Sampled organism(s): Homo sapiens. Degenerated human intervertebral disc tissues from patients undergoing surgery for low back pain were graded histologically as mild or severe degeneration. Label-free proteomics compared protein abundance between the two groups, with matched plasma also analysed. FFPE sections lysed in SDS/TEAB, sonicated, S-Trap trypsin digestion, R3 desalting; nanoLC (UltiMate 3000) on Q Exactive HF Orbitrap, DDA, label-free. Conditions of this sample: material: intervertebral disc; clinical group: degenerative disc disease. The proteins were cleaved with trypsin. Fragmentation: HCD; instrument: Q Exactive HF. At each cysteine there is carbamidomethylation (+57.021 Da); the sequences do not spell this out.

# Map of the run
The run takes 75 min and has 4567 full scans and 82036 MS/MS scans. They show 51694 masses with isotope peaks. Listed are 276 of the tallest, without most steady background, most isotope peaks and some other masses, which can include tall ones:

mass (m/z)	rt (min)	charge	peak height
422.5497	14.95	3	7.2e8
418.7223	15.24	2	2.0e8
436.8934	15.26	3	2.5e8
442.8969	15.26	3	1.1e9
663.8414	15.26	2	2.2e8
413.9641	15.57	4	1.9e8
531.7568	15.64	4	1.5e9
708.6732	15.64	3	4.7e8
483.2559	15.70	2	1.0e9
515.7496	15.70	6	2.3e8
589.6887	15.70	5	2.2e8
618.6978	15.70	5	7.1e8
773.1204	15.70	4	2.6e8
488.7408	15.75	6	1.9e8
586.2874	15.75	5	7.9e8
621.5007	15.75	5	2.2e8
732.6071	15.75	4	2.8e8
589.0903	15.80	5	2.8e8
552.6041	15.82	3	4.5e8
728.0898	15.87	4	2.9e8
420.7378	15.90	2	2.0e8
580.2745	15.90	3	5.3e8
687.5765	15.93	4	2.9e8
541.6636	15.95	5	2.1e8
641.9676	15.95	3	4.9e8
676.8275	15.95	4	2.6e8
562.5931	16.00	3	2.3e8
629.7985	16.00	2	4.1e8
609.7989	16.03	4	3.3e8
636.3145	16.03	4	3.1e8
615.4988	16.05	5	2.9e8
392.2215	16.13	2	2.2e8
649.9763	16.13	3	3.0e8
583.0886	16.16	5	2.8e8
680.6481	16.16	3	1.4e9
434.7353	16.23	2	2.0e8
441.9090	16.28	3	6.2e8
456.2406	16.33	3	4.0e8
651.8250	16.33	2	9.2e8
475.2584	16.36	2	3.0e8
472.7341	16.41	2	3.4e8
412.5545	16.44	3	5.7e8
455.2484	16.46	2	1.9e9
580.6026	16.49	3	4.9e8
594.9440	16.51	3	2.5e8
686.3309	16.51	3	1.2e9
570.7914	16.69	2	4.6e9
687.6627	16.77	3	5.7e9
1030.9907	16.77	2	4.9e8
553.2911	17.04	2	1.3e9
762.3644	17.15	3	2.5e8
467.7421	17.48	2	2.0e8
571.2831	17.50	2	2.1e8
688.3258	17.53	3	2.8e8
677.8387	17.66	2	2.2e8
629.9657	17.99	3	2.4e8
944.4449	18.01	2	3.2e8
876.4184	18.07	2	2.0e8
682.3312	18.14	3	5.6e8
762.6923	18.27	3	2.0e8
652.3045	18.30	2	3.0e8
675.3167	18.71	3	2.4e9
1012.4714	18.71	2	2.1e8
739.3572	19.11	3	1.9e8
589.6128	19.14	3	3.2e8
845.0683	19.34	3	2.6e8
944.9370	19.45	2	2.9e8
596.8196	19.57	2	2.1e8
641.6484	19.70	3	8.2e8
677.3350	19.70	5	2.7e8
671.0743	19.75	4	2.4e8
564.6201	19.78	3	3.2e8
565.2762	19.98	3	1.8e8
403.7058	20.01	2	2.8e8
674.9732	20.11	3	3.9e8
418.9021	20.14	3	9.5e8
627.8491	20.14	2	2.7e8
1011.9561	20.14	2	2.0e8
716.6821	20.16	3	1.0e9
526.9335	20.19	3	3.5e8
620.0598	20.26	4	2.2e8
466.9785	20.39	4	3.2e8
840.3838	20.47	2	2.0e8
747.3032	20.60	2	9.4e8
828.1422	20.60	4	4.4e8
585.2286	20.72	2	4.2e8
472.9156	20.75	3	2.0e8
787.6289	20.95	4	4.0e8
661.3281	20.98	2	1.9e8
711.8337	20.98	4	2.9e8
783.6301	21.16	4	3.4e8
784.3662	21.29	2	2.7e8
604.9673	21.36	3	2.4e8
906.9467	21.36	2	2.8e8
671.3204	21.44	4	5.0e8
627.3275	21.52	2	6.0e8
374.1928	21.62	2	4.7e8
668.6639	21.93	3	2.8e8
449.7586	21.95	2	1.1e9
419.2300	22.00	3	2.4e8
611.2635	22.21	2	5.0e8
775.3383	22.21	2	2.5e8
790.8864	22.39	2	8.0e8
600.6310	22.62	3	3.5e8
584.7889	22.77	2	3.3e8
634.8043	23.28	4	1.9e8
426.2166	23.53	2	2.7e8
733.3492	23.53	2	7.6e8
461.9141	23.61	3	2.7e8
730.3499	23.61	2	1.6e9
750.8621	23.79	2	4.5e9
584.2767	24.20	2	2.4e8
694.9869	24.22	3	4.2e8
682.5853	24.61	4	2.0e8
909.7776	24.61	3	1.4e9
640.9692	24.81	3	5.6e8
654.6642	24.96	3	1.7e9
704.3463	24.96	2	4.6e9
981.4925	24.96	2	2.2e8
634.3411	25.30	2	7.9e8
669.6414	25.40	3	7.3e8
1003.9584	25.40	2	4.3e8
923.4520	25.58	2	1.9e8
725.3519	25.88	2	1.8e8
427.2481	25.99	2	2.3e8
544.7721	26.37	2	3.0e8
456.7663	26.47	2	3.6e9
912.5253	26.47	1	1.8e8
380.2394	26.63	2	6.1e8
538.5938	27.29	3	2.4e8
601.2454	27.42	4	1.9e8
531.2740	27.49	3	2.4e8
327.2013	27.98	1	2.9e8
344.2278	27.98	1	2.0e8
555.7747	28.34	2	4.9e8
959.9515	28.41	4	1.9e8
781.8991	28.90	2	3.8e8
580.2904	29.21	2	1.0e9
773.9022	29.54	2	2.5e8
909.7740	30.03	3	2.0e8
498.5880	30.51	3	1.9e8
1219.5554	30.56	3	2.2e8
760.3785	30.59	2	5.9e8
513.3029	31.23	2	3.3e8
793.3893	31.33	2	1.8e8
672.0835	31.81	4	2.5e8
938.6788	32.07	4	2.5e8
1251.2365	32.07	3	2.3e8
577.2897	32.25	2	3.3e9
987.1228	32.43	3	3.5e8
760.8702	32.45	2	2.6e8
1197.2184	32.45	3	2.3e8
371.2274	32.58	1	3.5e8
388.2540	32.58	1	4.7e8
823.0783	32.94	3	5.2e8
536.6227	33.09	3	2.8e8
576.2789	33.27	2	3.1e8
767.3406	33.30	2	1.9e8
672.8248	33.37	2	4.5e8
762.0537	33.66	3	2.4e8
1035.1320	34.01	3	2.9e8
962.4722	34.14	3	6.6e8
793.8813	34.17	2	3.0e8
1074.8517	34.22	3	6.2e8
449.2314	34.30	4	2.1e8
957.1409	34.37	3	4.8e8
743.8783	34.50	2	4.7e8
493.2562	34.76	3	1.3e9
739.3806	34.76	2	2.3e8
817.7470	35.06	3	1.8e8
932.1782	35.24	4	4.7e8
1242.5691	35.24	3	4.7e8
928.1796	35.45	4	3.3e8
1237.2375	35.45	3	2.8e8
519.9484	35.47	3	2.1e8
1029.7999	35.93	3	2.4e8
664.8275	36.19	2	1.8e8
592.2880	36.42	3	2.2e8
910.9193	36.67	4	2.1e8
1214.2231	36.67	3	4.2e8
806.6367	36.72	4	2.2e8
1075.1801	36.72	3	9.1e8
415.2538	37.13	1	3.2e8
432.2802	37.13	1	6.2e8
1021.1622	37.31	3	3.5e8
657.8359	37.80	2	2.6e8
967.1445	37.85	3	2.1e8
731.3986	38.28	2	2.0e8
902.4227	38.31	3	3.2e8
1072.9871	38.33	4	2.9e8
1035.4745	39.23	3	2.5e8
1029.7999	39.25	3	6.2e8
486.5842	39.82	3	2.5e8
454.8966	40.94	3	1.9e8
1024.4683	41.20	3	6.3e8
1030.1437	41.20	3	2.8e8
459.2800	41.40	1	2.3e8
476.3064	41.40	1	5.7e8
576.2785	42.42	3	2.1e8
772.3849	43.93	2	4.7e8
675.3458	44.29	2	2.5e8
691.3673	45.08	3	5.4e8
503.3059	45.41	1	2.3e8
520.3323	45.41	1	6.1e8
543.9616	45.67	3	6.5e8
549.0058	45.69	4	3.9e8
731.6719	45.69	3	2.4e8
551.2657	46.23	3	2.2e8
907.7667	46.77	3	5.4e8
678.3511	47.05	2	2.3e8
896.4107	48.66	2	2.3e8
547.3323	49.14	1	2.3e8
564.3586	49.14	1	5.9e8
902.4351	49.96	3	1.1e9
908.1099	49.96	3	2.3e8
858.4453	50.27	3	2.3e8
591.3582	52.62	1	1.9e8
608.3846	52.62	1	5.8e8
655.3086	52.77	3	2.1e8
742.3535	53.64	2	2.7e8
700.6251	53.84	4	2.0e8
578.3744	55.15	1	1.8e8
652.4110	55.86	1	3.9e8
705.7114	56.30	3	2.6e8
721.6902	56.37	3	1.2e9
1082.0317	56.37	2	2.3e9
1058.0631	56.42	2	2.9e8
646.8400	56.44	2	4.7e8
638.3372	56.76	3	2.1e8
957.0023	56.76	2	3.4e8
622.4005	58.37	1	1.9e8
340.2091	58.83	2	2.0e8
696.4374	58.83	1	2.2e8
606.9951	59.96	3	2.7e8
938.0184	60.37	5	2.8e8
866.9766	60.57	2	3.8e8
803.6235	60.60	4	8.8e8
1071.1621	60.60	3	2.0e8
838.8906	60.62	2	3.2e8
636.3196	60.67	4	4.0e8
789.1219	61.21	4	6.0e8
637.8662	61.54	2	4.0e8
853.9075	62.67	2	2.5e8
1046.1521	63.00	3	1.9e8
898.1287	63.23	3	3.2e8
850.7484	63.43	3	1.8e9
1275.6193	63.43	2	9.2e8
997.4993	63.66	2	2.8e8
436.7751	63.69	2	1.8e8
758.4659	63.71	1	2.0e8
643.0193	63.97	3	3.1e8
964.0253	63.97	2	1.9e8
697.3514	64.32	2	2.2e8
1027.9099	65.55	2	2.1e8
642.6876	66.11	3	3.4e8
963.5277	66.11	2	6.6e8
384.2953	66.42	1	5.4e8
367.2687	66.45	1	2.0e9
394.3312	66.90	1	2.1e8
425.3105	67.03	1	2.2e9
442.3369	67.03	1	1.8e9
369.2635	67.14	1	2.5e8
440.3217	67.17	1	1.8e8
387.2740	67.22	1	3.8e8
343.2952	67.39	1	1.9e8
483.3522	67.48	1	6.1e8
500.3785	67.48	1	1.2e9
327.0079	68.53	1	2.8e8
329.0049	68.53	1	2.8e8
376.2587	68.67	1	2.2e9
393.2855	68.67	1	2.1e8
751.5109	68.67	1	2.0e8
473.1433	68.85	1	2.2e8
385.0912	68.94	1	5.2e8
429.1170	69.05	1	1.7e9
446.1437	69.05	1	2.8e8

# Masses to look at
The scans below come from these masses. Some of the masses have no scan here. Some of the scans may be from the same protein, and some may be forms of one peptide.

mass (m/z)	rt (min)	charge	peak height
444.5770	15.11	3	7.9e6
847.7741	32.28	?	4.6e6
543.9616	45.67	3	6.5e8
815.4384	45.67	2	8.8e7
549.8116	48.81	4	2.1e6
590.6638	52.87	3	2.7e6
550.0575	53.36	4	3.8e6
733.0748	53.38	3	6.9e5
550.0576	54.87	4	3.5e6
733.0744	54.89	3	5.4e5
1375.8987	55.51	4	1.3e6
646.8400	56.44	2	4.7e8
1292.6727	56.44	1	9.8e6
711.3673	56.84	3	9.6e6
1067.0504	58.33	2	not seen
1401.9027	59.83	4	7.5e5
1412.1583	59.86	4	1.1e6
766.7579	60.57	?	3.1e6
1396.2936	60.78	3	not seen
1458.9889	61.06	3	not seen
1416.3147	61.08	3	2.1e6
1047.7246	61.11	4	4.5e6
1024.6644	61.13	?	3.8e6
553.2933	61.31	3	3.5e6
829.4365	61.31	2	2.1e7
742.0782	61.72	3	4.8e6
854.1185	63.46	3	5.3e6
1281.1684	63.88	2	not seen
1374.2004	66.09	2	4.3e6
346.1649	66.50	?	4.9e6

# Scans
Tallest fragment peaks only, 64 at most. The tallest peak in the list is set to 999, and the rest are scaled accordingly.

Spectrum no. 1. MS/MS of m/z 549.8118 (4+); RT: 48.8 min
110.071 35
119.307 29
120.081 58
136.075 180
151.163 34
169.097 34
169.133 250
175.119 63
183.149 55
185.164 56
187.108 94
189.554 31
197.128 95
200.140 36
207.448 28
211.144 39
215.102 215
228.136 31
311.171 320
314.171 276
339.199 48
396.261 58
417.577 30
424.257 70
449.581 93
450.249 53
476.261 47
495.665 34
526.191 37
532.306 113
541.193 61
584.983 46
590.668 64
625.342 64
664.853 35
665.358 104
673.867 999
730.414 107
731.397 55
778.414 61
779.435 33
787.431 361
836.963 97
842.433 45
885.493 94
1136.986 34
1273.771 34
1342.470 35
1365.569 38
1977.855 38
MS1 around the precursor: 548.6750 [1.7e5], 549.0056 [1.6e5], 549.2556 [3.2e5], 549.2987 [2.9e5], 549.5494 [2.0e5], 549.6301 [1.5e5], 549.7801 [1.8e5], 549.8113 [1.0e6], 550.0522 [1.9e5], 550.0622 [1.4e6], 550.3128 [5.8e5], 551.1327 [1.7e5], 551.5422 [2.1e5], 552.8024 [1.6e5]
What each peak is:
175.12  y1 +R
532.31  y9(2+)
625.34  y11(2+) +GE
673.87  y12(2+) +P
449.58  y12(3+)
730.41  y13(2+) +L
787.43  y14(2+) +N
836.96  y15(2+) +V
885.49  y16(2+) +P
590.67  y16(3+)
215.10  b2 +VD
314.17  b3 +V
228.14  y4-NH3(2+)
665.36  y12-NH3(2+)
187.11  a2
169.13  int(PV-CO)
183.15  int(IP-CO)
197.13  int(PV)
211.14  int(IP)
311.17  int(PVN)
424.26  int(IPVN)
110.07  immonium H
Peptide: VDVIPVNLPGEHGQRLPISR (prob. 0.99)

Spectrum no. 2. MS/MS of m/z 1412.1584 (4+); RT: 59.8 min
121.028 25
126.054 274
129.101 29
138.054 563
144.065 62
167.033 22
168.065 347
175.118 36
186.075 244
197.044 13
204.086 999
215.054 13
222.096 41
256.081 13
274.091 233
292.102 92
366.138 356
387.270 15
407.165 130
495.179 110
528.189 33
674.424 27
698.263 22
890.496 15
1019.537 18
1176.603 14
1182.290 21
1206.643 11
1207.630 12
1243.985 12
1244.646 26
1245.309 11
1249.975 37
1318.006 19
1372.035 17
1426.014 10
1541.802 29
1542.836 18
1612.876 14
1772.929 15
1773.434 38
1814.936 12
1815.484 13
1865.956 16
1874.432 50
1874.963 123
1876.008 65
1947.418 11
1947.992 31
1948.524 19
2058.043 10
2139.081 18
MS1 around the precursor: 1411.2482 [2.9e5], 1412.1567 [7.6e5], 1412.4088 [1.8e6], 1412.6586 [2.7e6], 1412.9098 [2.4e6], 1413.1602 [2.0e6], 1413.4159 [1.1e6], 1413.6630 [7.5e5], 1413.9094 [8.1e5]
What each peak is:
175.12  y1 +R
387.27  y3 +LV
674.42  y6 +STV
890.50  y8 +TD
1019.54  y9 +E
1541.80  b14
1612.88  b15 +A
1206.64  b22(2+)
138.05  oxonium HexNAc fragment
144.07  oxonium HexNAc fragment
168.07  oxonium HexNAc-2H2O
186.08  oxonium HexNAc-H2O
204.09  oxonium HexNAc
274.09  oxonium NeuAc-H2O
292.10  oxonium NeuAc
366.14  oxonium HexHexNAc
528.19  oxonium Hex2HexNAc
1182.29  Y0(3+)
1249.98  Y1(3+)
1772.93  Y0(2+)
1874.43  Y1(2+)
1773.43  Y0(2+) M+1
Peptide: ESKPLTAQQTTKLDAPTNLQFVNETDSTVLVR, glycosylated (about 2101 Da of glycan, composition uncertain) (prob. 0.90)

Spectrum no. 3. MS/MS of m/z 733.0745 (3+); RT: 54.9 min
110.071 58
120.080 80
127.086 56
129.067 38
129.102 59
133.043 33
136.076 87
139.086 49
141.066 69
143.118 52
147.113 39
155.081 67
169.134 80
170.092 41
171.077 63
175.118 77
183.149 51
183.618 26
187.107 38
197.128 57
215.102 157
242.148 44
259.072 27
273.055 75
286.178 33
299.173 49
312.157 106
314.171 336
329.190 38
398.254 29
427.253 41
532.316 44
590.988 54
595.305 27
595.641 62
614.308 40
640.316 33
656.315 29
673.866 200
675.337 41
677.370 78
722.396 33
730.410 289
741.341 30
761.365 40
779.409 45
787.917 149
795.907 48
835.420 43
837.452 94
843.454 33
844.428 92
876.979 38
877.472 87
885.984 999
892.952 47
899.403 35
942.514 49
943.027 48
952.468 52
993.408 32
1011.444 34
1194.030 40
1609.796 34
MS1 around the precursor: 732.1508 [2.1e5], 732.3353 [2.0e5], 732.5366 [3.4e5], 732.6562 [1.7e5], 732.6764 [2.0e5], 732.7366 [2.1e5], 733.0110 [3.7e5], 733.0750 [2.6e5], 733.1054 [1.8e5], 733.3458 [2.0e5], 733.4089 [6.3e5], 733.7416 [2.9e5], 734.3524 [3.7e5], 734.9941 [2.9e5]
Compared with scan 1, this peptide measures about 0.98 Da heavier. Shared peaks include that scan's b2, b3, y1, y9(2+), y12(2+) and y13(2+). Shifted by that mass, divided by the ion's charge: scan 1's y14(2+) to 787.92, y15(2+) to 837.45, y16(2+) to 885.98.
What each peak is:
175.12  y1 +R
532.32  y9(2+)
673.87  y12(2+) +PGE
730.41  y13(2+) +L
787.92  y14(2+) +N[Deamidated]
837.45  y15(2+) +V
885.98  y16(2+) +P
942.51  y17(2+) +I
215.10  b2 +VD
314.17  b3 +V
427.25  b4 +I
779.41  y14-NH3(2+)
876.98  y16-H2O(2+)
877.47  y16-NH3(2+)
187.11  a2
286.18  a3
127.09  int(PG-CO)
155.08  int(PG)
169.13  int(PV-CO)
197.13  int(PV)
312.16  int(PVN[Deamidated])
110.07  immonium H
Peptide: VDVIPVN[Deamidated]LPGEHGQRLPISR (prob. 0.90)

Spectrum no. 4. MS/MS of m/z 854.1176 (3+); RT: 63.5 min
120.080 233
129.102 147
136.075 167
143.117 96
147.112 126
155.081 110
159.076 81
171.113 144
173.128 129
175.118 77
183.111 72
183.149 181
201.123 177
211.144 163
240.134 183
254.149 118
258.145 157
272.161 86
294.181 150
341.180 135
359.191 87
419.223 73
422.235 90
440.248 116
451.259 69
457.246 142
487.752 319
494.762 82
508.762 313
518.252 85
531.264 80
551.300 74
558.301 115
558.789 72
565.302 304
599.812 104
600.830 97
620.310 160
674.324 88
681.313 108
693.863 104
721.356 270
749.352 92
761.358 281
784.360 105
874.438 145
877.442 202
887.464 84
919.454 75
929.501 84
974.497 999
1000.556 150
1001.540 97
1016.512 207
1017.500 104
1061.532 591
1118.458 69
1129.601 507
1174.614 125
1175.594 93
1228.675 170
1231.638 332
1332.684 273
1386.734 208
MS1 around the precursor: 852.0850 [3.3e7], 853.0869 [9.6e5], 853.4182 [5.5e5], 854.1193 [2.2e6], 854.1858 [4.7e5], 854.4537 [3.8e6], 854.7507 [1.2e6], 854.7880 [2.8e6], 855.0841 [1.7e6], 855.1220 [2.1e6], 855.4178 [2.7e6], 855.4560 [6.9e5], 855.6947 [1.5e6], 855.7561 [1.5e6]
What each peak is:
147.11  y1 +K
294.18  y2 +F
457.25  y3 +Y
620.31  y4 +Y
721.36  y5 +T
877.44  y7 +GV
974.50  y8 +P
487.75  y8(2+)
1061.53  y9 +S
531.26  y9(2+)
1174.61  y10 +L
1231.64  y11 +G
1332.68  y12 +T
1175.59  y21(2+)
211.14  b2 +LP
1000.56  b9
1129.60  b10 +E
565.30  b10(2+)
1228.68  b11 +V
1386.73  b13 +TG
693.86  b13(2+)
129.10  y1-H2O
183.15  a2
143.12  int(GL-CO)
155.08  int(PG)
159.08  int(TG)
171.11  int(GL)
173.13  int(IS-CO)
183.11  int(IS-H2O)
201.12  int(IS)
240.13  int(VTG-H2O)
254.15  int(PGV)
258.15  int(VTG)
272.16  int(TGL)
341.18  int(SPGV)
359.19  int(TGLS)
120.08  immonium F
136.08  immonium Y
Peptide: LPISRNTFAEVTGLSPGVTYYFK (prob. 0.99)

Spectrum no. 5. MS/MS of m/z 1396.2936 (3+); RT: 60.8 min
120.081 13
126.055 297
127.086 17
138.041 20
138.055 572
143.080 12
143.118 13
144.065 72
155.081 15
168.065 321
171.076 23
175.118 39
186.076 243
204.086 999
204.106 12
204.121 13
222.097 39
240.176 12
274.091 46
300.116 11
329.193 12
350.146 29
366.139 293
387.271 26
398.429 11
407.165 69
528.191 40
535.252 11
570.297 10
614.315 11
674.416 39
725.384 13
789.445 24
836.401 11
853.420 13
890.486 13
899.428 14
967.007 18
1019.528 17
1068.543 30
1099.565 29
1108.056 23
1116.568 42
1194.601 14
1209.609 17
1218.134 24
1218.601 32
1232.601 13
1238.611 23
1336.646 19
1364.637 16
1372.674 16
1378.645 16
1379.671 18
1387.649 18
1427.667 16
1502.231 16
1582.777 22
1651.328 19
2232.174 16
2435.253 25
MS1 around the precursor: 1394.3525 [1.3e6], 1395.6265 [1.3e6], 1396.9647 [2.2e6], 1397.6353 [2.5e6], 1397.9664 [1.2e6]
What each peak is:
175.12  y1 +R
387.27  y3 +LV
674.42  y6 +STV
789.45  y7 +D
890.49  y8 +T
1019.53  y9 +E
967.01  y17(2+)
725.38  b7
1099.57  b10 +QFV
1116.57  y10-NH3
836.40  b8-NH3
138.06  oxonium HexNAc fragment
144.07  oxonium HexNAc fragment
168.07  oxonium HexNAc-2H2O
186.08  oxonium HexNAc-H2O
204.09  oxonium HexNAc
274.09  oxonium NeuAc-H2O
366.14  oxonium HexHexNAc
528.19  oxonium Hex2HexNAc
1218.13  Y1(2+)
2232.17  Y0
2435.25  Y1
120.08  immonium F
Peptide: LDAPTNLQFVNETDSTVLVR plus an N-glycan near 1955 Da; its composition is open (prob. 0.90)

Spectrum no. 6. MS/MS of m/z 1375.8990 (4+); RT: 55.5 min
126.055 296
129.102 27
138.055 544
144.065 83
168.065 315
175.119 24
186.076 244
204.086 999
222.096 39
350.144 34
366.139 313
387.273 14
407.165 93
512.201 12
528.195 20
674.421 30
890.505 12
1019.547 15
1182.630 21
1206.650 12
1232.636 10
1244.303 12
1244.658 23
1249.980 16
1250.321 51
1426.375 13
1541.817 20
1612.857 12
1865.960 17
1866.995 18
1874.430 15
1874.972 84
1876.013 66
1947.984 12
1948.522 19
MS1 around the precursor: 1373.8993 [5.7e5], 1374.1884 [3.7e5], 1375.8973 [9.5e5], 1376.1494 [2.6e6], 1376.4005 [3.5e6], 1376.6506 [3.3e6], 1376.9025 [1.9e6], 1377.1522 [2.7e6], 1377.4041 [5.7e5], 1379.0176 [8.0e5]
What each peak is: -
Peptide: no reliable match

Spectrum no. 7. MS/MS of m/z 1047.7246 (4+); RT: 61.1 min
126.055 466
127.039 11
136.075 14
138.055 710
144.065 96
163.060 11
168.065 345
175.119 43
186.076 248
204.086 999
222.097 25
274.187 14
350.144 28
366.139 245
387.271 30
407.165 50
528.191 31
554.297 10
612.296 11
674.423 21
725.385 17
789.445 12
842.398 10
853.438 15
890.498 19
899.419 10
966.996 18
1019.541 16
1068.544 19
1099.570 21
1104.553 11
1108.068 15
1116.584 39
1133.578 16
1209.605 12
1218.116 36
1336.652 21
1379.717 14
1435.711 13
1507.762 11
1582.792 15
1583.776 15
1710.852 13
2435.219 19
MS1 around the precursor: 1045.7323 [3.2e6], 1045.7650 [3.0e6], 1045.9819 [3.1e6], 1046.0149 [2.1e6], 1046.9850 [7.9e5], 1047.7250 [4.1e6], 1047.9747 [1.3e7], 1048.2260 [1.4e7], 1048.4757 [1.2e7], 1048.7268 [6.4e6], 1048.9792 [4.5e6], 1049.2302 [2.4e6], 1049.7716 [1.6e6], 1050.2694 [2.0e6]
What each peak is:
175.12  y1 +R
274.19  y2 +V
387.27  y3 +L
674.42  y6 +STV
789.45  y7 +D
890.50  y8 +T
1019.54  y9 +E
1133.58  y10 +N
1379.72  y12 +FV
1507.76  y13 +Q
967.00  y17(2+)
612.30  b6
725.39  b7 +L
853.44  b8 +Q
1099.57  b10 +FV
138.06  oxonium HexNAc fragment
144.07  oxonium HexNAc fragment
168.07  oxonium HexNAc-2H2O
186.08  oxonium HexNAc-H2O
204.09  oxonium HexNAc
366.14  oxonium HexHexNAc
528.19  oxonium Hex2HexNAc
1116.58  Y0(2+)
1218.12  Y1(2+)
2435.22  Y1
554.30  int(PTNLQ)
Peptide: LDAPTNLQFVNETDSTVLVR with an N-glycan of about 1956 Da, composition not settled (prob. 0.90)

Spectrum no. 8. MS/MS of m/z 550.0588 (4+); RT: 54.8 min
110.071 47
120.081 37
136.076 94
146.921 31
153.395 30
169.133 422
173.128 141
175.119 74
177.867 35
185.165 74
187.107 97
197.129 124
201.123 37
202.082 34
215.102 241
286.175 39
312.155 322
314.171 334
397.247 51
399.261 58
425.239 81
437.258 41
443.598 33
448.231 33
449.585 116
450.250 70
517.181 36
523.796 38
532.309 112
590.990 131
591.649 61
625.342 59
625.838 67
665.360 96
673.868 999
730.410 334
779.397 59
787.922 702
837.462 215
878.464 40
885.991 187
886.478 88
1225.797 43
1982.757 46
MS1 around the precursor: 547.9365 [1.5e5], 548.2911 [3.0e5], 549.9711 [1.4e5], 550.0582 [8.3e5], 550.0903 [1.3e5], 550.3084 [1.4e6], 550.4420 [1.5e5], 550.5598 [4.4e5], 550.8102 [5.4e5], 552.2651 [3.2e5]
The same neutral mass as scan 3, at another charge and at about the same time. Shared peaks include that scan's b3, y1, y9(2+), y12(2+), y13(2+), y14(2+), y15(2+) and y16(2+).
What each peak is:
175.12  y1 +R
532.31  y9(2+)
625.34  y11(2+) +GE
673.87  y12(2+) +P
449.59  y12(3+)
730.41  y13(2+) +L
787.92  y14(2+) +N[Deamidated]
837.46  y15(2+) +V
885.99  y16(2+) +P
590.99  y16(3+)
215.10  b2 +VD
314.17  b3 +V
523.80  y9-NH3(2+)
665.36  y12-NH3(2+)
187.11  a2
286.18  a3
169.13  int(PV-CO)
173.13  int(IS-CO)
197.13  int(PV)
201.12  int(IS)
312.16  int(PVN[Deamidated])
425.24  int(DVIP)
110.07  immonium H
625.84  y11(2+) M+1
Peptide: VDVIPVN[Deamidated]LPGEHGQRLPISR (prob. 0.99)

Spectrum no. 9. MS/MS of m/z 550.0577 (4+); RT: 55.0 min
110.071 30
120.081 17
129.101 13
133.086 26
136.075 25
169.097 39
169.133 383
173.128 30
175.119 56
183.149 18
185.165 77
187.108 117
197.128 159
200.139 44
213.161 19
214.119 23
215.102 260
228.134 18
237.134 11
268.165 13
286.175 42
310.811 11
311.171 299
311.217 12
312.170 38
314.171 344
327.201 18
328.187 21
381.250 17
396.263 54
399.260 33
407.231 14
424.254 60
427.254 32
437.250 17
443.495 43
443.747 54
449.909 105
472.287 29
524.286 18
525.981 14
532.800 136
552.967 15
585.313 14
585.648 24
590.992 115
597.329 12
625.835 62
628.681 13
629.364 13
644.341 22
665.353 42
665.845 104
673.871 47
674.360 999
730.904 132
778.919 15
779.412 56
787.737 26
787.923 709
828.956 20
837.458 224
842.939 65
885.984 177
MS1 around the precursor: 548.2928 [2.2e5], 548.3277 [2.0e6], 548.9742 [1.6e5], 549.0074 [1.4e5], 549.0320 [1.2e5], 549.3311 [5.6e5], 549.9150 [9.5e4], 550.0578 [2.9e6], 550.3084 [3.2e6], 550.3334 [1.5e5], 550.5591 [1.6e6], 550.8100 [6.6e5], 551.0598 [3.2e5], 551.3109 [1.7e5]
Same neutral mass as scan 3, at another charge and at about the same time. A modification may sit on another residue here, which would move the fragments between the two sites. Recurring here: that scan's b2, b3, b4, y1, y14(2+), y15(2+) and y16(2+).
What each peak is:
175.12  y1 +R
472.29  y4 +PIS
532.80  y9(2+)
597.33  y10(2+) +E
625.84  y11(2+) +G
674.36  y12(2+) +P
449.91  y12(3+)
730.90  y13(2+) +L
787.92  y14(2+) +N
837.46  y15(2+) +V
885.98  y16(2+) +P
590.99  y16(3+)
628.68  y17(3+) +I
215.10  b2 +VD
314.17  b3 +V
427.25  b4 +I
228.13  y4-NH3(2+)
524.29  y9-NH3(2+)
665.35  y12-H2O(2+)
665.85  y12-NH3(2+)
778.92  y14-H2O(2+)
779.41  y14-NH3(2+)
187.11  a2
286.18  a3
399.26  a4
169.13  int(PV-CO)
185.17  int(VI-CO)
197.13  int(PV)
213.16  int(VI)
214.12  int(VN)
268.17  int(LPG)
311.17  int(PVN)
327.20  int(VNL)
328.19  int(DVI)
424.25  int(IPVN)
110.07  immonium H
Peptide: VDVIPVNLPGEHGQ[Deamidated]RLPISR (prob. 0.95)

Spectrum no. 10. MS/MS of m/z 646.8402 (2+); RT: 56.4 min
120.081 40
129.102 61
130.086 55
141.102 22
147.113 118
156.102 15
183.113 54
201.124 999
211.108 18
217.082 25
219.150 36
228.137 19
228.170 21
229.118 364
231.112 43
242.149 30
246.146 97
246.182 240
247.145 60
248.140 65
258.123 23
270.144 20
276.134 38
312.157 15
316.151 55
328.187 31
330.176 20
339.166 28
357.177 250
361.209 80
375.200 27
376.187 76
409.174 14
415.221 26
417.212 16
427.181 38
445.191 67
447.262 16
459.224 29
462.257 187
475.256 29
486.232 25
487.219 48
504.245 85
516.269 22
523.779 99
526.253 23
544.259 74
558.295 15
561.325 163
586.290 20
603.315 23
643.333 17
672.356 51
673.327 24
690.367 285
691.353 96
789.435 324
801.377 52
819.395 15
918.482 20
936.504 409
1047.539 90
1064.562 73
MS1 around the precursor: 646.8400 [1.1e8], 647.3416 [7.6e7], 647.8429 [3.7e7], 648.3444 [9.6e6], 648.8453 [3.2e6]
What each peak is:
147.11  y1 +K
246.18  y2 +V
361.21  y3 +D
462.26  y4 +T
561.33  y5 +V
690.37  y6 +E
789.44  y7 +V
936.50  y8 +F
1064.56  y9 +Q
229.12  b2 +DL
357.18  b3 +Q
504.25  b4 +F
603.32  b5 +V
129.10  y1-H2O
130.09  y1-NH3
228.17  y2-H2O
672.36  y6-H2O
1047.54  y9-NH3
523.78  y9-H2O(2+)
211.11  b2-H2O
339.17  b3-H2O
486.23  b4-H2O
487.22  b4-NH3
586.29  b5-NH3
201.12  a2
217.08  int(TD)
219.15  int(FV-CO)
242.15  int(LQ)
247.15  int(FV)
248.14  int(QF-CO)
276.13  int(QF)
316.15  int(VTD)
328.19  int(VEV)
375.20  int(QFV)
376.19  int(FVE)
415.22  int(VTDV)
445.19  int(EVTD)
475.26  int(FVEV)
120.08  immonium F
Peptide: DLQFVEVTDVK (prob. 0.99)

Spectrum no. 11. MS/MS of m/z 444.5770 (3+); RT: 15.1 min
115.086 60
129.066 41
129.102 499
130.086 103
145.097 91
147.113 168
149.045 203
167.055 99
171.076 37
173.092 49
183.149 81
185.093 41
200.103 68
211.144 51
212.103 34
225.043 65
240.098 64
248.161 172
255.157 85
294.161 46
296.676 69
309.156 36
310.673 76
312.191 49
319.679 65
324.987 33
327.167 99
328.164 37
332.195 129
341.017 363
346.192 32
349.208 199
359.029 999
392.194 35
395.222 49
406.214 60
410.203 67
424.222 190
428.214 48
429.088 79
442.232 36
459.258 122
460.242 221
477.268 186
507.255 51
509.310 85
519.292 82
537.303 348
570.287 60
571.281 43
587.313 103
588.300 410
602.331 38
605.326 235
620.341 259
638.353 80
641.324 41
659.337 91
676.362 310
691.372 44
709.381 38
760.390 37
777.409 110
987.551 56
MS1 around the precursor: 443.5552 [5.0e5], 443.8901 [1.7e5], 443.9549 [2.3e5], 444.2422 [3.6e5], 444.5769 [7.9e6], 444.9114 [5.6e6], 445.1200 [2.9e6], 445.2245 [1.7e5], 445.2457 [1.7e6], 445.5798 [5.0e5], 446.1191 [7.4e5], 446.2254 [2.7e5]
What each peak is:
147.11  y1 +K
248.16  y2 +T
349.21  y3 +T
477.27  y4 +Q
605.33  y5 +Q
676.36  y6 +A
777.41  y7 +T
987.55  y9 +PL
173.09  b3(2+) +ESK
442.23  b4 +P
129.10  y1-H2O
130.09  y1-NH3
459.26  y4-H2O
460.24  y4-NH3
587.31  y5-H2O
588.30  y5-NH3
294.16  y5-H2O(2+)
659.34  y6-NH3
760.39  y7-NH3
327.17  b3-H2O
424.22  b4-H2O
537.30  b5-H2O
638.35  b6-H2O
319.68  b6-H2O(2+)
709.38  b7-H2O
183.15  int(PL-CO)
200.10  int(AQ)
211.14  int(PL)
312.19  int(PLT)
328.16  int(AQQ)
Peptide: ESKPLTAQQTTK (prob. 0.99)

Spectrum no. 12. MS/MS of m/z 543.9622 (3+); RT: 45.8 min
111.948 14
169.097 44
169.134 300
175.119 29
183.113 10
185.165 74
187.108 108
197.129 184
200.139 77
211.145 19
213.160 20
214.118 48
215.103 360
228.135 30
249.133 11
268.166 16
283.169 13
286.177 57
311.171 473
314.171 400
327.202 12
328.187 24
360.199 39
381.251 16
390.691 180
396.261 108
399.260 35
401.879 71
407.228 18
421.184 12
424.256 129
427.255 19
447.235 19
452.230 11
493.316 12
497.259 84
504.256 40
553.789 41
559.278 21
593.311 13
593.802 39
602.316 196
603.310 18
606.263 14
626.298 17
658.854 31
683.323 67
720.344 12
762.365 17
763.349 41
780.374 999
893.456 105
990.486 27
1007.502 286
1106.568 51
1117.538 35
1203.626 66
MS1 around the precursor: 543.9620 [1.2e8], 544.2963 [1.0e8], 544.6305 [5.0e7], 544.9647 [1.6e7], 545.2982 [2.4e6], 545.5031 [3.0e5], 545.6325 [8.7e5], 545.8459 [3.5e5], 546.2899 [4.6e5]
Compared with scan 1, the neutral mass is about 566.35 Da lighter. Recurring here: that scan's b2, b3 and y1. Moved by the same mass, divided by the ion's charge: that scan's y9(2+) to 249.13 (y4(2+) here), y12(2+) to 390.69 (y7(2+) here), y13(2+) to 447.24 (y8(2+) here), y14(2+) to 504.26 (y9(2+) here), y15(2+) to 553.79 (y10(2+) here).
What each peak is:
175.12  y1 +R
360.20  y3 +GQ
497.26  y4 +H
249.13  y4(2+)
626.30  y5 +E
683.32  y6 +G
780.37  y7 +P
390.69  y7(2+)
893.46  y8 +L
447.24  y8(2+)
1007.50  y9 +N
504.26  y9(2+)
1106.57  y10 +V
553.79  y10(2+)
1203.63  y11 +P
602.32  y11(2+)
658.85  y12(2+) +I
215.10  b2 +VD
314.17  b3 +V
427.26  b4 +I
762.37  y7-H2O
763.35  y7-NH3
593.31  y11-H2O(2+)
593.80  y11-NH3(2+)
187.11  a2
286.18  a3
399.26  a4
169.13  int(PV-CO)
185.17  int(VI-CO)
197.13  int(PV)
200.14  int(NL-CO)
211.15  int(IP)
213.16  int(VI)
214.12  int(VN)
228.14  int(NL)
268.17  int(LPG)
311.17  int(PVN)
327.20  int(VNL)
328.19  int(DVI)
421.18  int(PGEH)
424.26  int(IPVN)
606.26  int(PGEHGQ)
Peptide: VDVIPVNLPGEHGQR (prob. 0.99)

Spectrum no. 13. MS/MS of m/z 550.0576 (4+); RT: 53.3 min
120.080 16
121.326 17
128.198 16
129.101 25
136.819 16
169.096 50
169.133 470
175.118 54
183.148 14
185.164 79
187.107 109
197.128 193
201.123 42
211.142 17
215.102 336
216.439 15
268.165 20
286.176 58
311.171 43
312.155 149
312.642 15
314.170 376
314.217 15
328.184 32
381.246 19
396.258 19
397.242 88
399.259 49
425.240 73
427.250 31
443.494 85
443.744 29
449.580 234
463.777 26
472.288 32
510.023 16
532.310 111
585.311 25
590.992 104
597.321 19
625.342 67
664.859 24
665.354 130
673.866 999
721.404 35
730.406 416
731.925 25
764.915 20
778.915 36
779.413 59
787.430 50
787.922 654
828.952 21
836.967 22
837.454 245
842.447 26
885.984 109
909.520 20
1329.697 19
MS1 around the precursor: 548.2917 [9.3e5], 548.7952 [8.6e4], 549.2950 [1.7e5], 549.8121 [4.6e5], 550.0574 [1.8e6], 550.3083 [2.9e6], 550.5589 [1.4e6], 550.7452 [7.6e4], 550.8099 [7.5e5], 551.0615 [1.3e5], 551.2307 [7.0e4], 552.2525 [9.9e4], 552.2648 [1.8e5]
Same neutral mass as scan 3, in a different charge state, but 2 min earlier. Recurring here: that scan's b4, y1, y9(2+), y12(2+), y13(2+), y14(2+), y15(2+) and y16(2+).
What each peak is:
175.12  y1 +R
472.29  y4 +PIS
463.78  y8(2+)
532.31  y9(2+) +H
625.34  y11(2+) +GE
673.87  y12(2+) +P
449.58  y12(3+)
730.41  y13(2+) +L
787.92  y14(2+) +N[Deamidated]
837.45  y15(2+) +V
885.98  y16(2+) +P
590.99  y16(3+)
215.10  b2 +VD
314.17  b3 +V
427.25  b4 +I
909.52  y8-NH3
1329.70  y12-NH3
665.35  y12-NH3(2+)
721.40  y13-H2O(2+)
778.92  y14-H2O(2+)
779.41  y14-NH3(2+)
828.95  y15-NH3(2+)
187.11  a2
286.18  a3
399.26  a4
169.13  int(PV-CO)
183.15  int(IP-CO)
197.13  int(PV)
201.12  int(IS)
211.14  int(IP)
268.17  int(LPG)
312.16  int(PVN[Deamidated])
328.18  int(DVI)
425.24  int(DVIP)
Peptide: VDVIPVN[Deamidated]LPGEHGQRLPISR (prob. 0.98)

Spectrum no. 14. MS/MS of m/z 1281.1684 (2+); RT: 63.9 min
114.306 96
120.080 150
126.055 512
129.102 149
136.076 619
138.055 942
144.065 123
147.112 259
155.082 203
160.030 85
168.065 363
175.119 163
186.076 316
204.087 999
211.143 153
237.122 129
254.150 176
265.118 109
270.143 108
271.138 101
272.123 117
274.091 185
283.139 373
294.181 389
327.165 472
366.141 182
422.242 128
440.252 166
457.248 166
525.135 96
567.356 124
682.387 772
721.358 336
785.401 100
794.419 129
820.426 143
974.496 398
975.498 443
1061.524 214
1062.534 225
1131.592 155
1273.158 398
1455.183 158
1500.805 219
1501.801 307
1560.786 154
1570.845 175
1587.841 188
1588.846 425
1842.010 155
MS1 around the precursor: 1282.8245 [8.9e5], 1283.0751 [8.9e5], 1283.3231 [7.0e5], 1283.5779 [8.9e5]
Against scan 4, this peptide measures about 0.99 Da heavier. Shared peaks include scan 4's b2, y1, y2, y3, y5, y8 and y9.
What each peak is:
147.11  y1 +K
294.18  y2 +F
457.25  y3 +Y
721.36  y5 +TY
820.43  y6 +V
974.50  y8 +PG
1061.52  y9 +S
1560.79  y14
211.14  b2 +LP
567.36  b5 +ISR
682.39  b6 +N[Deamidated]
1500.81  b14
1587.84  b15 +S
794.42  b15(2+)
129.10  y1-H2O
254.15  int(PGV)
120.08  immonium F
136.08  immonium Y
975.50  y8 M+1
1062.53  y9 M+1
1501.80  b14 M+1
Peptide: LPISRN[Deamidated]TFAEVTGLSPGVTYYFK (prob. 0.98)

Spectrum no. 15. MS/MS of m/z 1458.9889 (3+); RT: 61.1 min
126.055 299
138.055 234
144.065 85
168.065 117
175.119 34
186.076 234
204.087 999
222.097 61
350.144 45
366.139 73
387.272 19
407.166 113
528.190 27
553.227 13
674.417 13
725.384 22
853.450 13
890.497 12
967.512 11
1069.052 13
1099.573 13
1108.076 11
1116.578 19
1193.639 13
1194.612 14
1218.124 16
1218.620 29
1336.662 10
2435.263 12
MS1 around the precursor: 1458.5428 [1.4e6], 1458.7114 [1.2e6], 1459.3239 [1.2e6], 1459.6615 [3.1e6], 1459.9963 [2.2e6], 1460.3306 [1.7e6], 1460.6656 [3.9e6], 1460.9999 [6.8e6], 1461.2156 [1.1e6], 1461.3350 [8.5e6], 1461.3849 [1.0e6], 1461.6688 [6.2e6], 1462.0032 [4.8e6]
What each peak is:
175.12  y1 +R
387.27  y3 +LV
674.42  y6 +STV
890.50  y8 +TD
725.38  b7
853.45  b8 +Q
1099.57  b10 +FV
138.06  oxonium HexNAc fragment
144.07  oxonium HexNAc fragment
168.07  oxonium HexNAc-2H2O
186.08  oxonium HexNAc-H2O
204.09  oxonium HexNAc
366.14  oxonium HexHexNAc
528.19  oxonium Hex2HexNAc
1116.58  Y0(2+)
1218.12  Y1(2+)
2435.26  Y1
1218.62  Y1(2+) M+1
Peptide: LDAPTNLQFVNETDSTVLVR, glycosylated (about 2143 Da of glycan, composition uncertain) (prob. 0.90)

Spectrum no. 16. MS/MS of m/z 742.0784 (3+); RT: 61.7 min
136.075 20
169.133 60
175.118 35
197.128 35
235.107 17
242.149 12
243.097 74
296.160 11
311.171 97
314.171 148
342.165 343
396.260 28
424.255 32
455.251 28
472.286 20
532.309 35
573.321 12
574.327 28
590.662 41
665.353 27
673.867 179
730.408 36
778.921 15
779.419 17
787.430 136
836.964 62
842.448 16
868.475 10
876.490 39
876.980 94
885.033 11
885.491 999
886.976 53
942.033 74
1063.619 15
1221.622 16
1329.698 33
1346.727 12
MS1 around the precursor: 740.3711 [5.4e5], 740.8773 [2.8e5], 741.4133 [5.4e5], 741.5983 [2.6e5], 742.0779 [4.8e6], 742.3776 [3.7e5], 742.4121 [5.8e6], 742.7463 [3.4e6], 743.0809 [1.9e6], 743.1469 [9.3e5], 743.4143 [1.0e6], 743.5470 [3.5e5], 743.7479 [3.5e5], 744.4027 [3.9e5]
Compared with scan 1, the neutral mass is about 28.00 Da heavier. Recurring here: scan 1's y1, y9(2+), y12(2+), y13(2+), y14(2+), y15(2+) and y16(2+). Shifted by that mass: that scan's b2 to 243.10, b3 to 342.17.
What each peak is:
175.12  y1 +R
472.29  y4 +PIS
1063.62  y9
532.31  y9(2+)
1346.73  y12 +PGE
673.87  y12(2+)
730.41  y13(2+) +L
787.43  y14(2+) +N
836.96  y15(2+) +V
885.49  y16(2+) +P
942.03  y17(2+) +I
243.10  b2 +[Formyl]-VD
342.17  b3 +V
455.25  b4 +I
876.98  b16(2+)
1329.70  y12-NH3
665.35  y12-NH3(2+)
778.92  y14-NH3(2+)
876.49  y16-H2O(2+)
314.17  a3
169.13  int(PV-CO)
197.13  int(PV)
311.17  int(PVN)
424.26  int(IPVN)
779.42  y14-NH3(2+) M+1
Peptide: [Formyl]-VDVIPVNLPGEHGQRLPISR (prob. 0.85)

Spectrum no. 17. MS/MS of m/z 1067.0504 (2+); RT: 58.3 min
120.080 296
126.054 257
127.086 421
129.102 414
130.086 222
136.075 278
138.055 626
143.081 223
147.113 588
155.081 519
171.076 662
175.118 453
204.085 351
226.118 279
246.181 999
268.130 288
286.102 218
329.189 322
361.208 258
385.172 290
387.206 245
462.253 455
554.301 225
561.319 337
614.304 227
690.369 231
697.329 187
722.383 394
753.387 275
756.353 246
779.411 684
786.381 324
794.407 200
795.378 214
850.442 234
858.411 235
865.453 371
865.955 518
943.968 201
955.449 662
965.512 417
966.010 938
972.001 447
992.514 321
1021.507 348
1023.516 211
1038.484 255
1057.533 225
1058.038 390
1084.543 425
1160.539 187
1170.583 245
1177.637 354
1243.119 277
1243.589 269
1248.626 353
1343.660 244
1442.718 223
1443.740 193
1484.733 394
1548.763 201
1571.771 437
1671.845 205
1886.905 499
What each peak is:
147.11  y1 +K
246.18  y2 +V
361.21  y3 +D
462.25  y4 +T
561.32  y5 +V
690.37  y6 +E
1177.64  y10
865.45  y15(2+)
965.51  y17(2+) +TV
955.45  b9
1343.66  b12 +LQF
1442.72  b13 +V
1571.77  b14 +E
786.38  b14(2+)
1886.91  b17 +VTD
943.97  b17(2+)
129.10  y1-H2O
130.09  y1-NH3
286.10  b3-H2O
385.17  b4-H2O
1057.53  precursor-H2O(2+)
1058.04  precursor-NH3(2+)
120.08  immonium F
865.96  y15(2+) M+1
966.01  y17(2+) M+1
Peptide: SDTVPSPRDLQFVEVTDVK as its M+1 isotope (prob. 0.99)

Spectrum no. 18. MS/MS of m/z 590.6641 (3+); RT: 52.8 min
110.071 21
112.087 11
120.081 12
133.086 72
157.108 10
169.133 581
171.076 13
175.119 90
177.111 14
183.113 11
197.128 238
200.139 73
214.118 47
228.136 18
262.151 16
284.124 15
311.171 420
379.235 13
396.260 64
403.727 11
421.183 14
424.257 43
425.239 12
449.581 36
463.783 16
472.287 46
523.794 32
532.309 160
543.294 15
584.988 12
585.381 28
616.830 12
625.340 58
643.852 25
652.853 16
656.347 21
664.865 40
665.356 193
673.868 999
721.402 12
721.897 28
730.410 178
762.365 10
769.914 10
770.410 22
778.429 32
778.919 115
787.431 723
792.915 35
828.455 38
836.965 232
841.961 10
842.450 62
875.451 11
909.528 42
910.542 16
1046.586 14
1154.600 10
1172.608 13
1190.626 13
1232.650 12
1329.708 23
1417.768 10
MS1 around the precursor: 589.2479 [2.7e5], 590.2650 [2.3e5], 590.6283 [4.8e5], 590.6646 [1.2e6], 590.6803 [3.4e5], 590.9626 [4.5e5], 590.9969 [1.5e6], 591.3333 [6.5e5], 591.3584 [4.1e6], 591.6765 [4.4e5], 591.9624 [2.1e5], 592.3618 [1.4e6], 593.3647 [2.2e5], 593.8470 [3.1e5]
Against scan 1, the neutral mass is about 426.25 Da lighter. The peaks in common include scan 1's y1, y9(2+), y11(2+), y12(2+), y13(2+), y14(2+) and y15(2+).
What each peak is:
175.12  y1 +R
262.15  y2 +S
472.29  y4 +PI
463.78  y8(2+)
532.31  y9(2+) +H
625.34  y11(2+) +GE
673.87  y12(2+) +P
730.41  y13(2+) +L
787.43  y14(2+) +N
836.97  y15(2+) +V
197.13  b2 +PV
311.17  b3 +N
424.26  b4 +L
157.11  y1-H2O
228.14  y4-NH3(2+)
909.53  y8-NH3
1046.59  y9-NH3
523.79  y9-NH3(2+)
1232.65  y11-NH3
616.83  y11-NH3(2+)
1329.71  y12-NH3
664.87  y12-H2O(2+)
665.36  y12-NH3(2+)
721.40  y13-H2O(2+)
721.90  y13-NH3(2+)
778.43  y14-H2O(2+)
778.92  y14-NH3(2+)
828.46  y15-NH3(2+)
169.13  a2
396.26  a4
584.99  precursor-NH3(3+)
214.12  int(VN)
284.12  int(PGE)
421.18  int(PGEH)
110.07  immonium H
112.09  immonium R-NH3
Peptide: PVNLPGEHGQRLPISR (prob. 0.99)

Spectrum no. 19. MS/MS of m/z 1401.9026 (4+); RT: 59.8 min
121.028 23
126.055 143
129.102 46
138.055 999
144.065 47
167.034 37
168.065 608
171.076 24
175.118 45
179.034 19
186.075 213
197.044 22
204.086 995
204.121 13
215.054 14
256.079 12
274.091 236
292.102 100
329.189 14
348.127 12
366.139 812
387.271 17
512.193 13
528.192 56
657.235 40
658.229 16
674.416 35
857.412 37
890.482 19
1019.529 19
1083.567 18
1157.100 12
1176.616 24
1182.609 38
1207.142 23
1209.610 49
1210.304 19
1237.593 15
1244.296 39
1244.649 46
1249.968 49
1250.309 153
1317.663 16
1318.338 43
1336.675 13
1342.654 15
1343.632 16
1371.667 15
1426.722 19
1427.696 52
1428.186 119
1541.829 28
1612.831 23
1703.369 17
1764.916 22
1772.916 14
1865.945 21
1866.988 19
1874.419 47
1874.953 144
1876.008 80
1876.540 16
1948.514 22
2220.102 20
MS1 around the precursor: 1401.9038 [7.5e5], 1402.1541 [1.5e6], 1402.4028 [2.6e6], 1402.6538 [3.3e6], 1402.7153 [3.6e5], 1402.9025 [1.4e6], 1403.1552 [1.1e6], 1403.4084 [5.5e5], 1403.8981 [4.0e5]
What each peak is:
175.12  y1 +R
387.27  y3 +LV
674.42  y6 +STV
890.48  y8 +TD
1019.53  y9 +E
1612.83  b15
1083.57  b20(2+)
1157.10  b21(2+) +F
1427.70  b26-NH3(2+)
138.06  oxonium HexNAc fragment
144.07  oxonium HexNAc fragment
168.07  oxonium HexNAc-2H2O
186.08  oxonium HexNAc-H2O
204.09  oxonium HexNAc
274.09  oxonium NeuAc-H2O
292.10  oxonium NeuAc
366.14  oxonium HexHexNAc
512.19  oxonium HexHexNAcFuc
528.19  oxonium Hex2HexNAc
657.24  oxonium HexHexNAcNeuAc
1249.97  Y1(3+)
1317.66  Y2(3+)
1772.92  Y0(2+)
1250.31  Y1(3+) M+1
1428.19  b26-NH3(2+) M+1
Peptide: ESKPLTAQQTTKLDAPTNLQFVN[Glycan:HexNAc4Hex5Fuc1NeuAc1]ETDSTVLVR (prob. 0.90)

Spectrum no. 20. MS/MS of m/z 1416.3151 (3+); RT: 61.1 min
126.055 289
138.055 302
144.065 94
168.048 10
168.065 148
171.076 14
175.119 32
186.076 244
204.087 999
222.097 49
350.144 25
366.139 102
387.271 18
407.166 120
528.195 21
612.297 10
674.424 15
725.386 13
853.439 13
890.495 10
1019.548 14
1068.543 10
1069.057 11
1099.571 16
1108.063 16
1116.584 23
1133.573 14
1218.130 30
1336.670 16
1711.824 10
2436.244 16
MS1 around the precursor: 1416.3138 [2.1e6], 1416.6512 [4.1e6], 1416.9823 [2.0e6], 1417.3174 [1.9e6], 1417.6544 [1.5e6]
What each peak is:
175.12  y1 +R
387.27  y3 +LV
674.42  y6 +STV
890.50  y8 +TD
1019.55  y9 +E
1133.57  y10 +N
612.30  b6
725.39  b7 +L
853.44  b8 +Q
1099.57  b10 +FV
138.06  oxonium HexNAc fragment
144.07  oxonium HexNAc fragment
168.07  oxonium HexNAc-2H2O
186.08  oxonium HexNAc-H2O
204.09  oxonium HexNAc
366.14  oxonium HexHexNAc
528.20  oxonium Hex2HexNAc
1116.58  Y0(2+)
1218.13  Y1(2+)
Peptide: LDAPTNLQFVNETDSTVLVR, glycosylated (about 2013 Da of glycan, composition uncertain), taking the precursor as the M+2 isotope peak (prob. 0.90)

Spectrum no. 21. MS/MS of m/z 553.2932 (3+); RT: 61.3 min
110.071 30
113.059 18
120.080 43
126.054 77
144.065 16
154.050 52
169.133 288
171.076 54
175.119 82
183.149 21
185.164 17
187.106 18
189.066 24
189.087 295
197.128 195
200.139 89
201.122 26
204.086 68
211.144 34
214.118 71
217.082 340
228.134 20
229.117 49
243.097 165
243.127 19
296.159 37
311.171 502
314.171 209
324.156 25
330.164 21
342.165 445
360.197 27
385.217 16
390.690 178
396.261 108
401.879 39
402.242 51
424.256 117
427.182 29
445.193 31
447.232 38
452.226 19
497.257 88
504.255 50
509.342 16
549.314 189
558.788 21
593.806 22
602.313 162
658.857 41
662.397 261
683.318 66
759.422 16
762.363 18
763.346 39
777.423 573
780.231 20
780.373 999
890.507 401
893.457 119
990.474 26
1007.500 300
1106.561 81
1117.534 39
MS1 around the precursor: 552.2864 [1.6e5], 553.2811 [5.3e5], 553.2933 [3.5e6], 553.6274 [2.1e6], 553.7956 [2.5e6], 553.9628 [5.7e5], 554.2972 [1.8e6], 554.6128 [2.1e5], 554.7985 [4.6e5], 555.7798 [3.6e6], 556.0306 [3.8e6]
Against scan 12, this peptide measures about 27.99 Da heavier. The peaks in common include scan 12's y7(2+), y8, y8(2+), y9, y9(2+), y10, y11(2+) and y12(2+). Moved by the same mass: scan 12's b2 to 243.10, b3 to 342.17.
What each peak is:
175.12  y1 +R
360.20  y3 +GQ
497.26  y4 +H
683.32  y6 +GE
780.37  y7 +P
390.69  y7(2+)
893.46  y8 +L
447.23  y8(2+)
1007.50  y9 +N
504.26  y9(2+)
1106.56  y10 +V
602.31  y11(2+) +P
658.86  y12(2+) +I
243.10  b2 +[Formyl]-VD
342.17  b3 +V
762.36  y7-H2O
763.35  y7-NH3
990.47  y9-NH3
593.81  y11-NH3(2+)
324.16  b3-H2O
314.17  a3
169.13  int(PV-CO)
183.15  int(IP-CO)
197.13  int(PV)
200.14  int(NL-CO)
211.14  int(IP)
214.12  int(VN)
228.13  int(NL)
311.17  int(PVN)
424.26  int(IPVN)
110.07  immonium H
Peptide: [Formyl]-VDVIPVNLPGEHGQR (prob. 0.85)

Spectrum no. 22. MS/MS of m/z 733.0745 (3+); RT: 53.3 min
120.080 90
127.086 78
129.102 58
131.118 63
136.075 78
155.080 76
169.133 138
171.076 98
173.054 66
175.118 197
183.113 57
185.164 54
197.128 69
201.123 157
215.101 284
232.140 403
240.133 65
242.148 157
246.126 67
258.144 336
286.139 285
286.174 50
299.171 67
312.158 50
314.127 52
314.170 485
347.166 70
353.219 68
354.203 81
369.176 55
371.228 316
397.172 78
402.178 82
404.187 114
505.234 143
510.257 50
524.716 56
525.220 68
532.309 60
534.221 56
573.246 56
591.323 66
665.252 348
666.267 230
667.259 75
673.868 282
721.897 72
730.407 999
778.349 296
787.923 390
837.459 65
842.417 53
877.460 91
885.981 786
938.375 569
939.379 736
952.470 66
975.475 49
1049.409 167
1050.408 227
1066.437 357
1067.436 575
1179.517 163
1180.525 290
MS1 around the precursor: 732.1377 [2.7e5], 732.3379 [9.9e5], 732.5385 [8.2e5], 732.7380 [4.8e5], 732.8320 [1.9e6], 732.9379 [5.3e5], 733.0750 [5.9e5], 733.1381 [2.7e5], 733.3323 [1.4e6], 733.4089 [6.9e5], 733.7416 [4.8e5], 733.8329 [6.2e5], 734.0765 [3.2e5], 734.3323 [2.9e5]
Same precursor as scan 3, but 2 min earlier. Recurring here: scan 3's b3, y1, y9(2+), y12(2+), y13(2+), y14(2+), y15(2+) and y16(2+).
What each peak is:
175.12  y1 +R
532.31  y9(2+)
673.87  y12(2+) +PGE
730.41  y13(2+) +L
787.92  y14(2+) +N[Deamidated]
837.46  y15(2+) +V
885.98  y16(2+) +P
215.10  b2 +VD
314.17  b3 +V
721.90  y13-NH3(2+)
877.46  y16-NH3(2+)
286.17  a3
Peptide: VDVIPVN[Deamidated]LPGEHGQRLPISR (prob. 0.90)

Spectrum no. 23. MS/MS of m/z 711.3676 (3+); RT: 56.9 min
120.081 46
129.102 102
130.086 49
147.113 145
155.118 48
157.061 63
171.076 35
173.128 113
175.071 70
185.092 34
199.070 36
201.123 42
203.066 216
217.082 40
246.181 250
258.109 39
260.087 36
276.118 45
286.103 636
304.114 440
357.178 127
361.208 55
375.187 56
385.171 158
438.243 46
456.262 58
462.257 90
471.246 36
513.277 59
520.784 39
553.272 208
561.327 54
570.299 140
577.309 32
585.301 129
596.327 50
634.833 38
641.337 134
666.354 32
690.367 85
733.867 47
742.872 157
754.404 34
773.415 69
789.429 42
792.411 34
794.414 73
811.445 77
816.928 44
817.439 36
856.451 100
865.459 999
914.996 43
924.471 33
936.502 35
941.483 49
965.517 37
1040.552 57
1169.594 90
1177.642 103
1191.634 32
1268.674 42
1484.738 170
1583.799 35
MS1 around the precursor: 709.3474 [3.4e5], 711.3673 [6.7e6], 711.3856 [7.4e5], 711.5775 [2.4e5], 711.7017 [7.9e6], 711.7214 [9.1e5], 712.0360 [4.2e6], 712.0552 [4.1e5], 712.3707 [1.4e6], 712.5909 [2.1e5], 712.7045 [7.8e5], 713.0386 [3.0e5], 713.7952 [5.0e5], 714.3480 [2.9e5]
Relative to scan 10, the neutral mass is about 839.42 Da heavier. Shared peaks include that scan's y1, y2, y3, y4, y5, y6, y7 and y8.
What each peak is:
147.11  y1 +K
246.18  y2 +V
361.21  y3 +D
462.26  y4 +T
561.33  y5 +V
690.37  y6 +E
789.43  y7 +V
936.50  y8 +F
1177.64  y10 +LQ
773.42  y13(2+) +PRD
816.93  y14(2+) +S
865.46  y15(2+) +P
915.00  y16(2+) +V
965.52  y17(2+) +T
203.07  b2 +SD
304.11  b3 +T
129.10  y1-H2O
130.09  y1-NH3
856.45  y15-H2O(2+)
286.10  b3-H2O
385.17  b4-H2O
175.07  a2
276.12  a3
173.13  int(TV-CO)
185.09  int(PS)
199.07  int(DT-H2O)
201.12  int(TV)
217.08  int(DT)
357.18  int(DLQ)
438.24  int(PSPR)
513.28  int(RDLQ)
553.27  int(PSPRD)
666.35  int(PSPRDL)
120.08  immonium F
Peptide: SDTVPSPRDLQFVEVTDVK (prob. 0.99)

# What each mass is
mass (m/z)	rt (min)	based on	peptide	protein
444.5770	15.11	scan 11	ESKPLTAQQTTK	FN1
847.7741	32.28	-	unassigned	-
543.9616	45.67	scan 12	VDVIPVNLPGEHGQR	FN1
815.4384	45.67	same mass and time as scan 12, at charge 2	VDVIPVNLPGEHGQR	FN1
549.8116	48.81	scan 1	VDVIPVNLPGEHGQRLPISR	FN1
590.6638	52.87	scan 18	PVNLPGEHGQRLPISR	FN1
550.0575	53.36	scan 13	VDVIPVN[Deamidated]LPGEHGQRLPISR	FN1
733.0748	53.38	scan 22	VDVIPVN[Deamidated]LPGEHGQRLPISR	FN1
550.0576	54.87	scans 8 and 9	VDVIPVN[Deamidated]LPGEHGQRLPISR	FN1
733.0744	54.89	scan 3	VDVIPVN[Deamidated]LPGEHGQRLPISR	FN1
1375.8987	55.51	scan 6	unassigned	-
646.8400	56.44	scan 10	DLQFVEVTDVK	FN1
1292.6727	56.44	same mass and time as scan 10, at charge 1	DLQFVEVTDVK	FN1
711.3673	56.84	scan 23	SDTVPSPRDLQFVEVTDVK	FN1
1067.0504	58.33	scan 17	SDTVPSPRDLQFVEVTDVK as its M+1 isotope	FN1
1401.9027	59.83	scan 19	ESKPLTAQQTTKLDAPTNLQFVN[Glycan:HexNAc4Hex5Fuc1NeuAc1]ETDSTVLVR	FN1
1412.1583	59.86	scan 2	ESKPLTAQQTTKLDAPTNLQFVNETDSTVLVR plus an N-glycan near 2101 Da; its composition is open	FN1
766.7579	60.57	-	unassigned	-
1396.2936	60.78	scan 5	LDAPTNLQFVNETDSTVLVR plus an N-glycan near 1955 Da; its composition is open	FN1
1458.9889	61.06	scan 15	LDAPTNLQFVNETDSTVLVR carrying about 2143 Da of N-glycan of unsettled composition	FN1
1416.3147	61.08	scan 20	LDAPTNLQFVNETDSTVLVR plus an N-glycan near 2013 Da; its composition is open, taking the precursor as the M+2 isotope peak	FN1
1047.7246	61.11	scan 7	LDAPTNLQFVNETDSTVLVR with an N-glycan of about 1956 Da, composition not settled	FN1
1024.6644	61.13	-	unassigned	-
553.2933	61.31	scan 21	[Formyl]-VDVIPVNLPGEHGQR	FN1
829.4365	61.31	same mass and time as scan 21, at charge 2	[Formyl]-VDVIPVNLPGEHGQR	FN1
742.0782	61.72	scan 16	[Formyl]-VDVIPVNLPGEHGQRLPISR	FN1
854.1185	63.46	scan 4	LPISRNTFAEVTGLSPGVTYYFK	FN1
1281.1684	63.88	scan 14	LPISRN[Deamidated]TFAEVTGLSPGVTYYFK	FN1
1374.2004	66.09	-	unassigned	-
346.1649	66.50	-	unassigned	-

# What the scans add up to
- Scans 1, 2, 3, 4, 5, 7, 8, 9, 10, 11, 12, 13, 14, 15, 16, 17, 18, 19, 20, 21, 22 and 23: 9 peptides of Fibronectin (FN1, P02751). These scans cover residues 904-922, 939-976 and 985-1016 of its 2477 residues.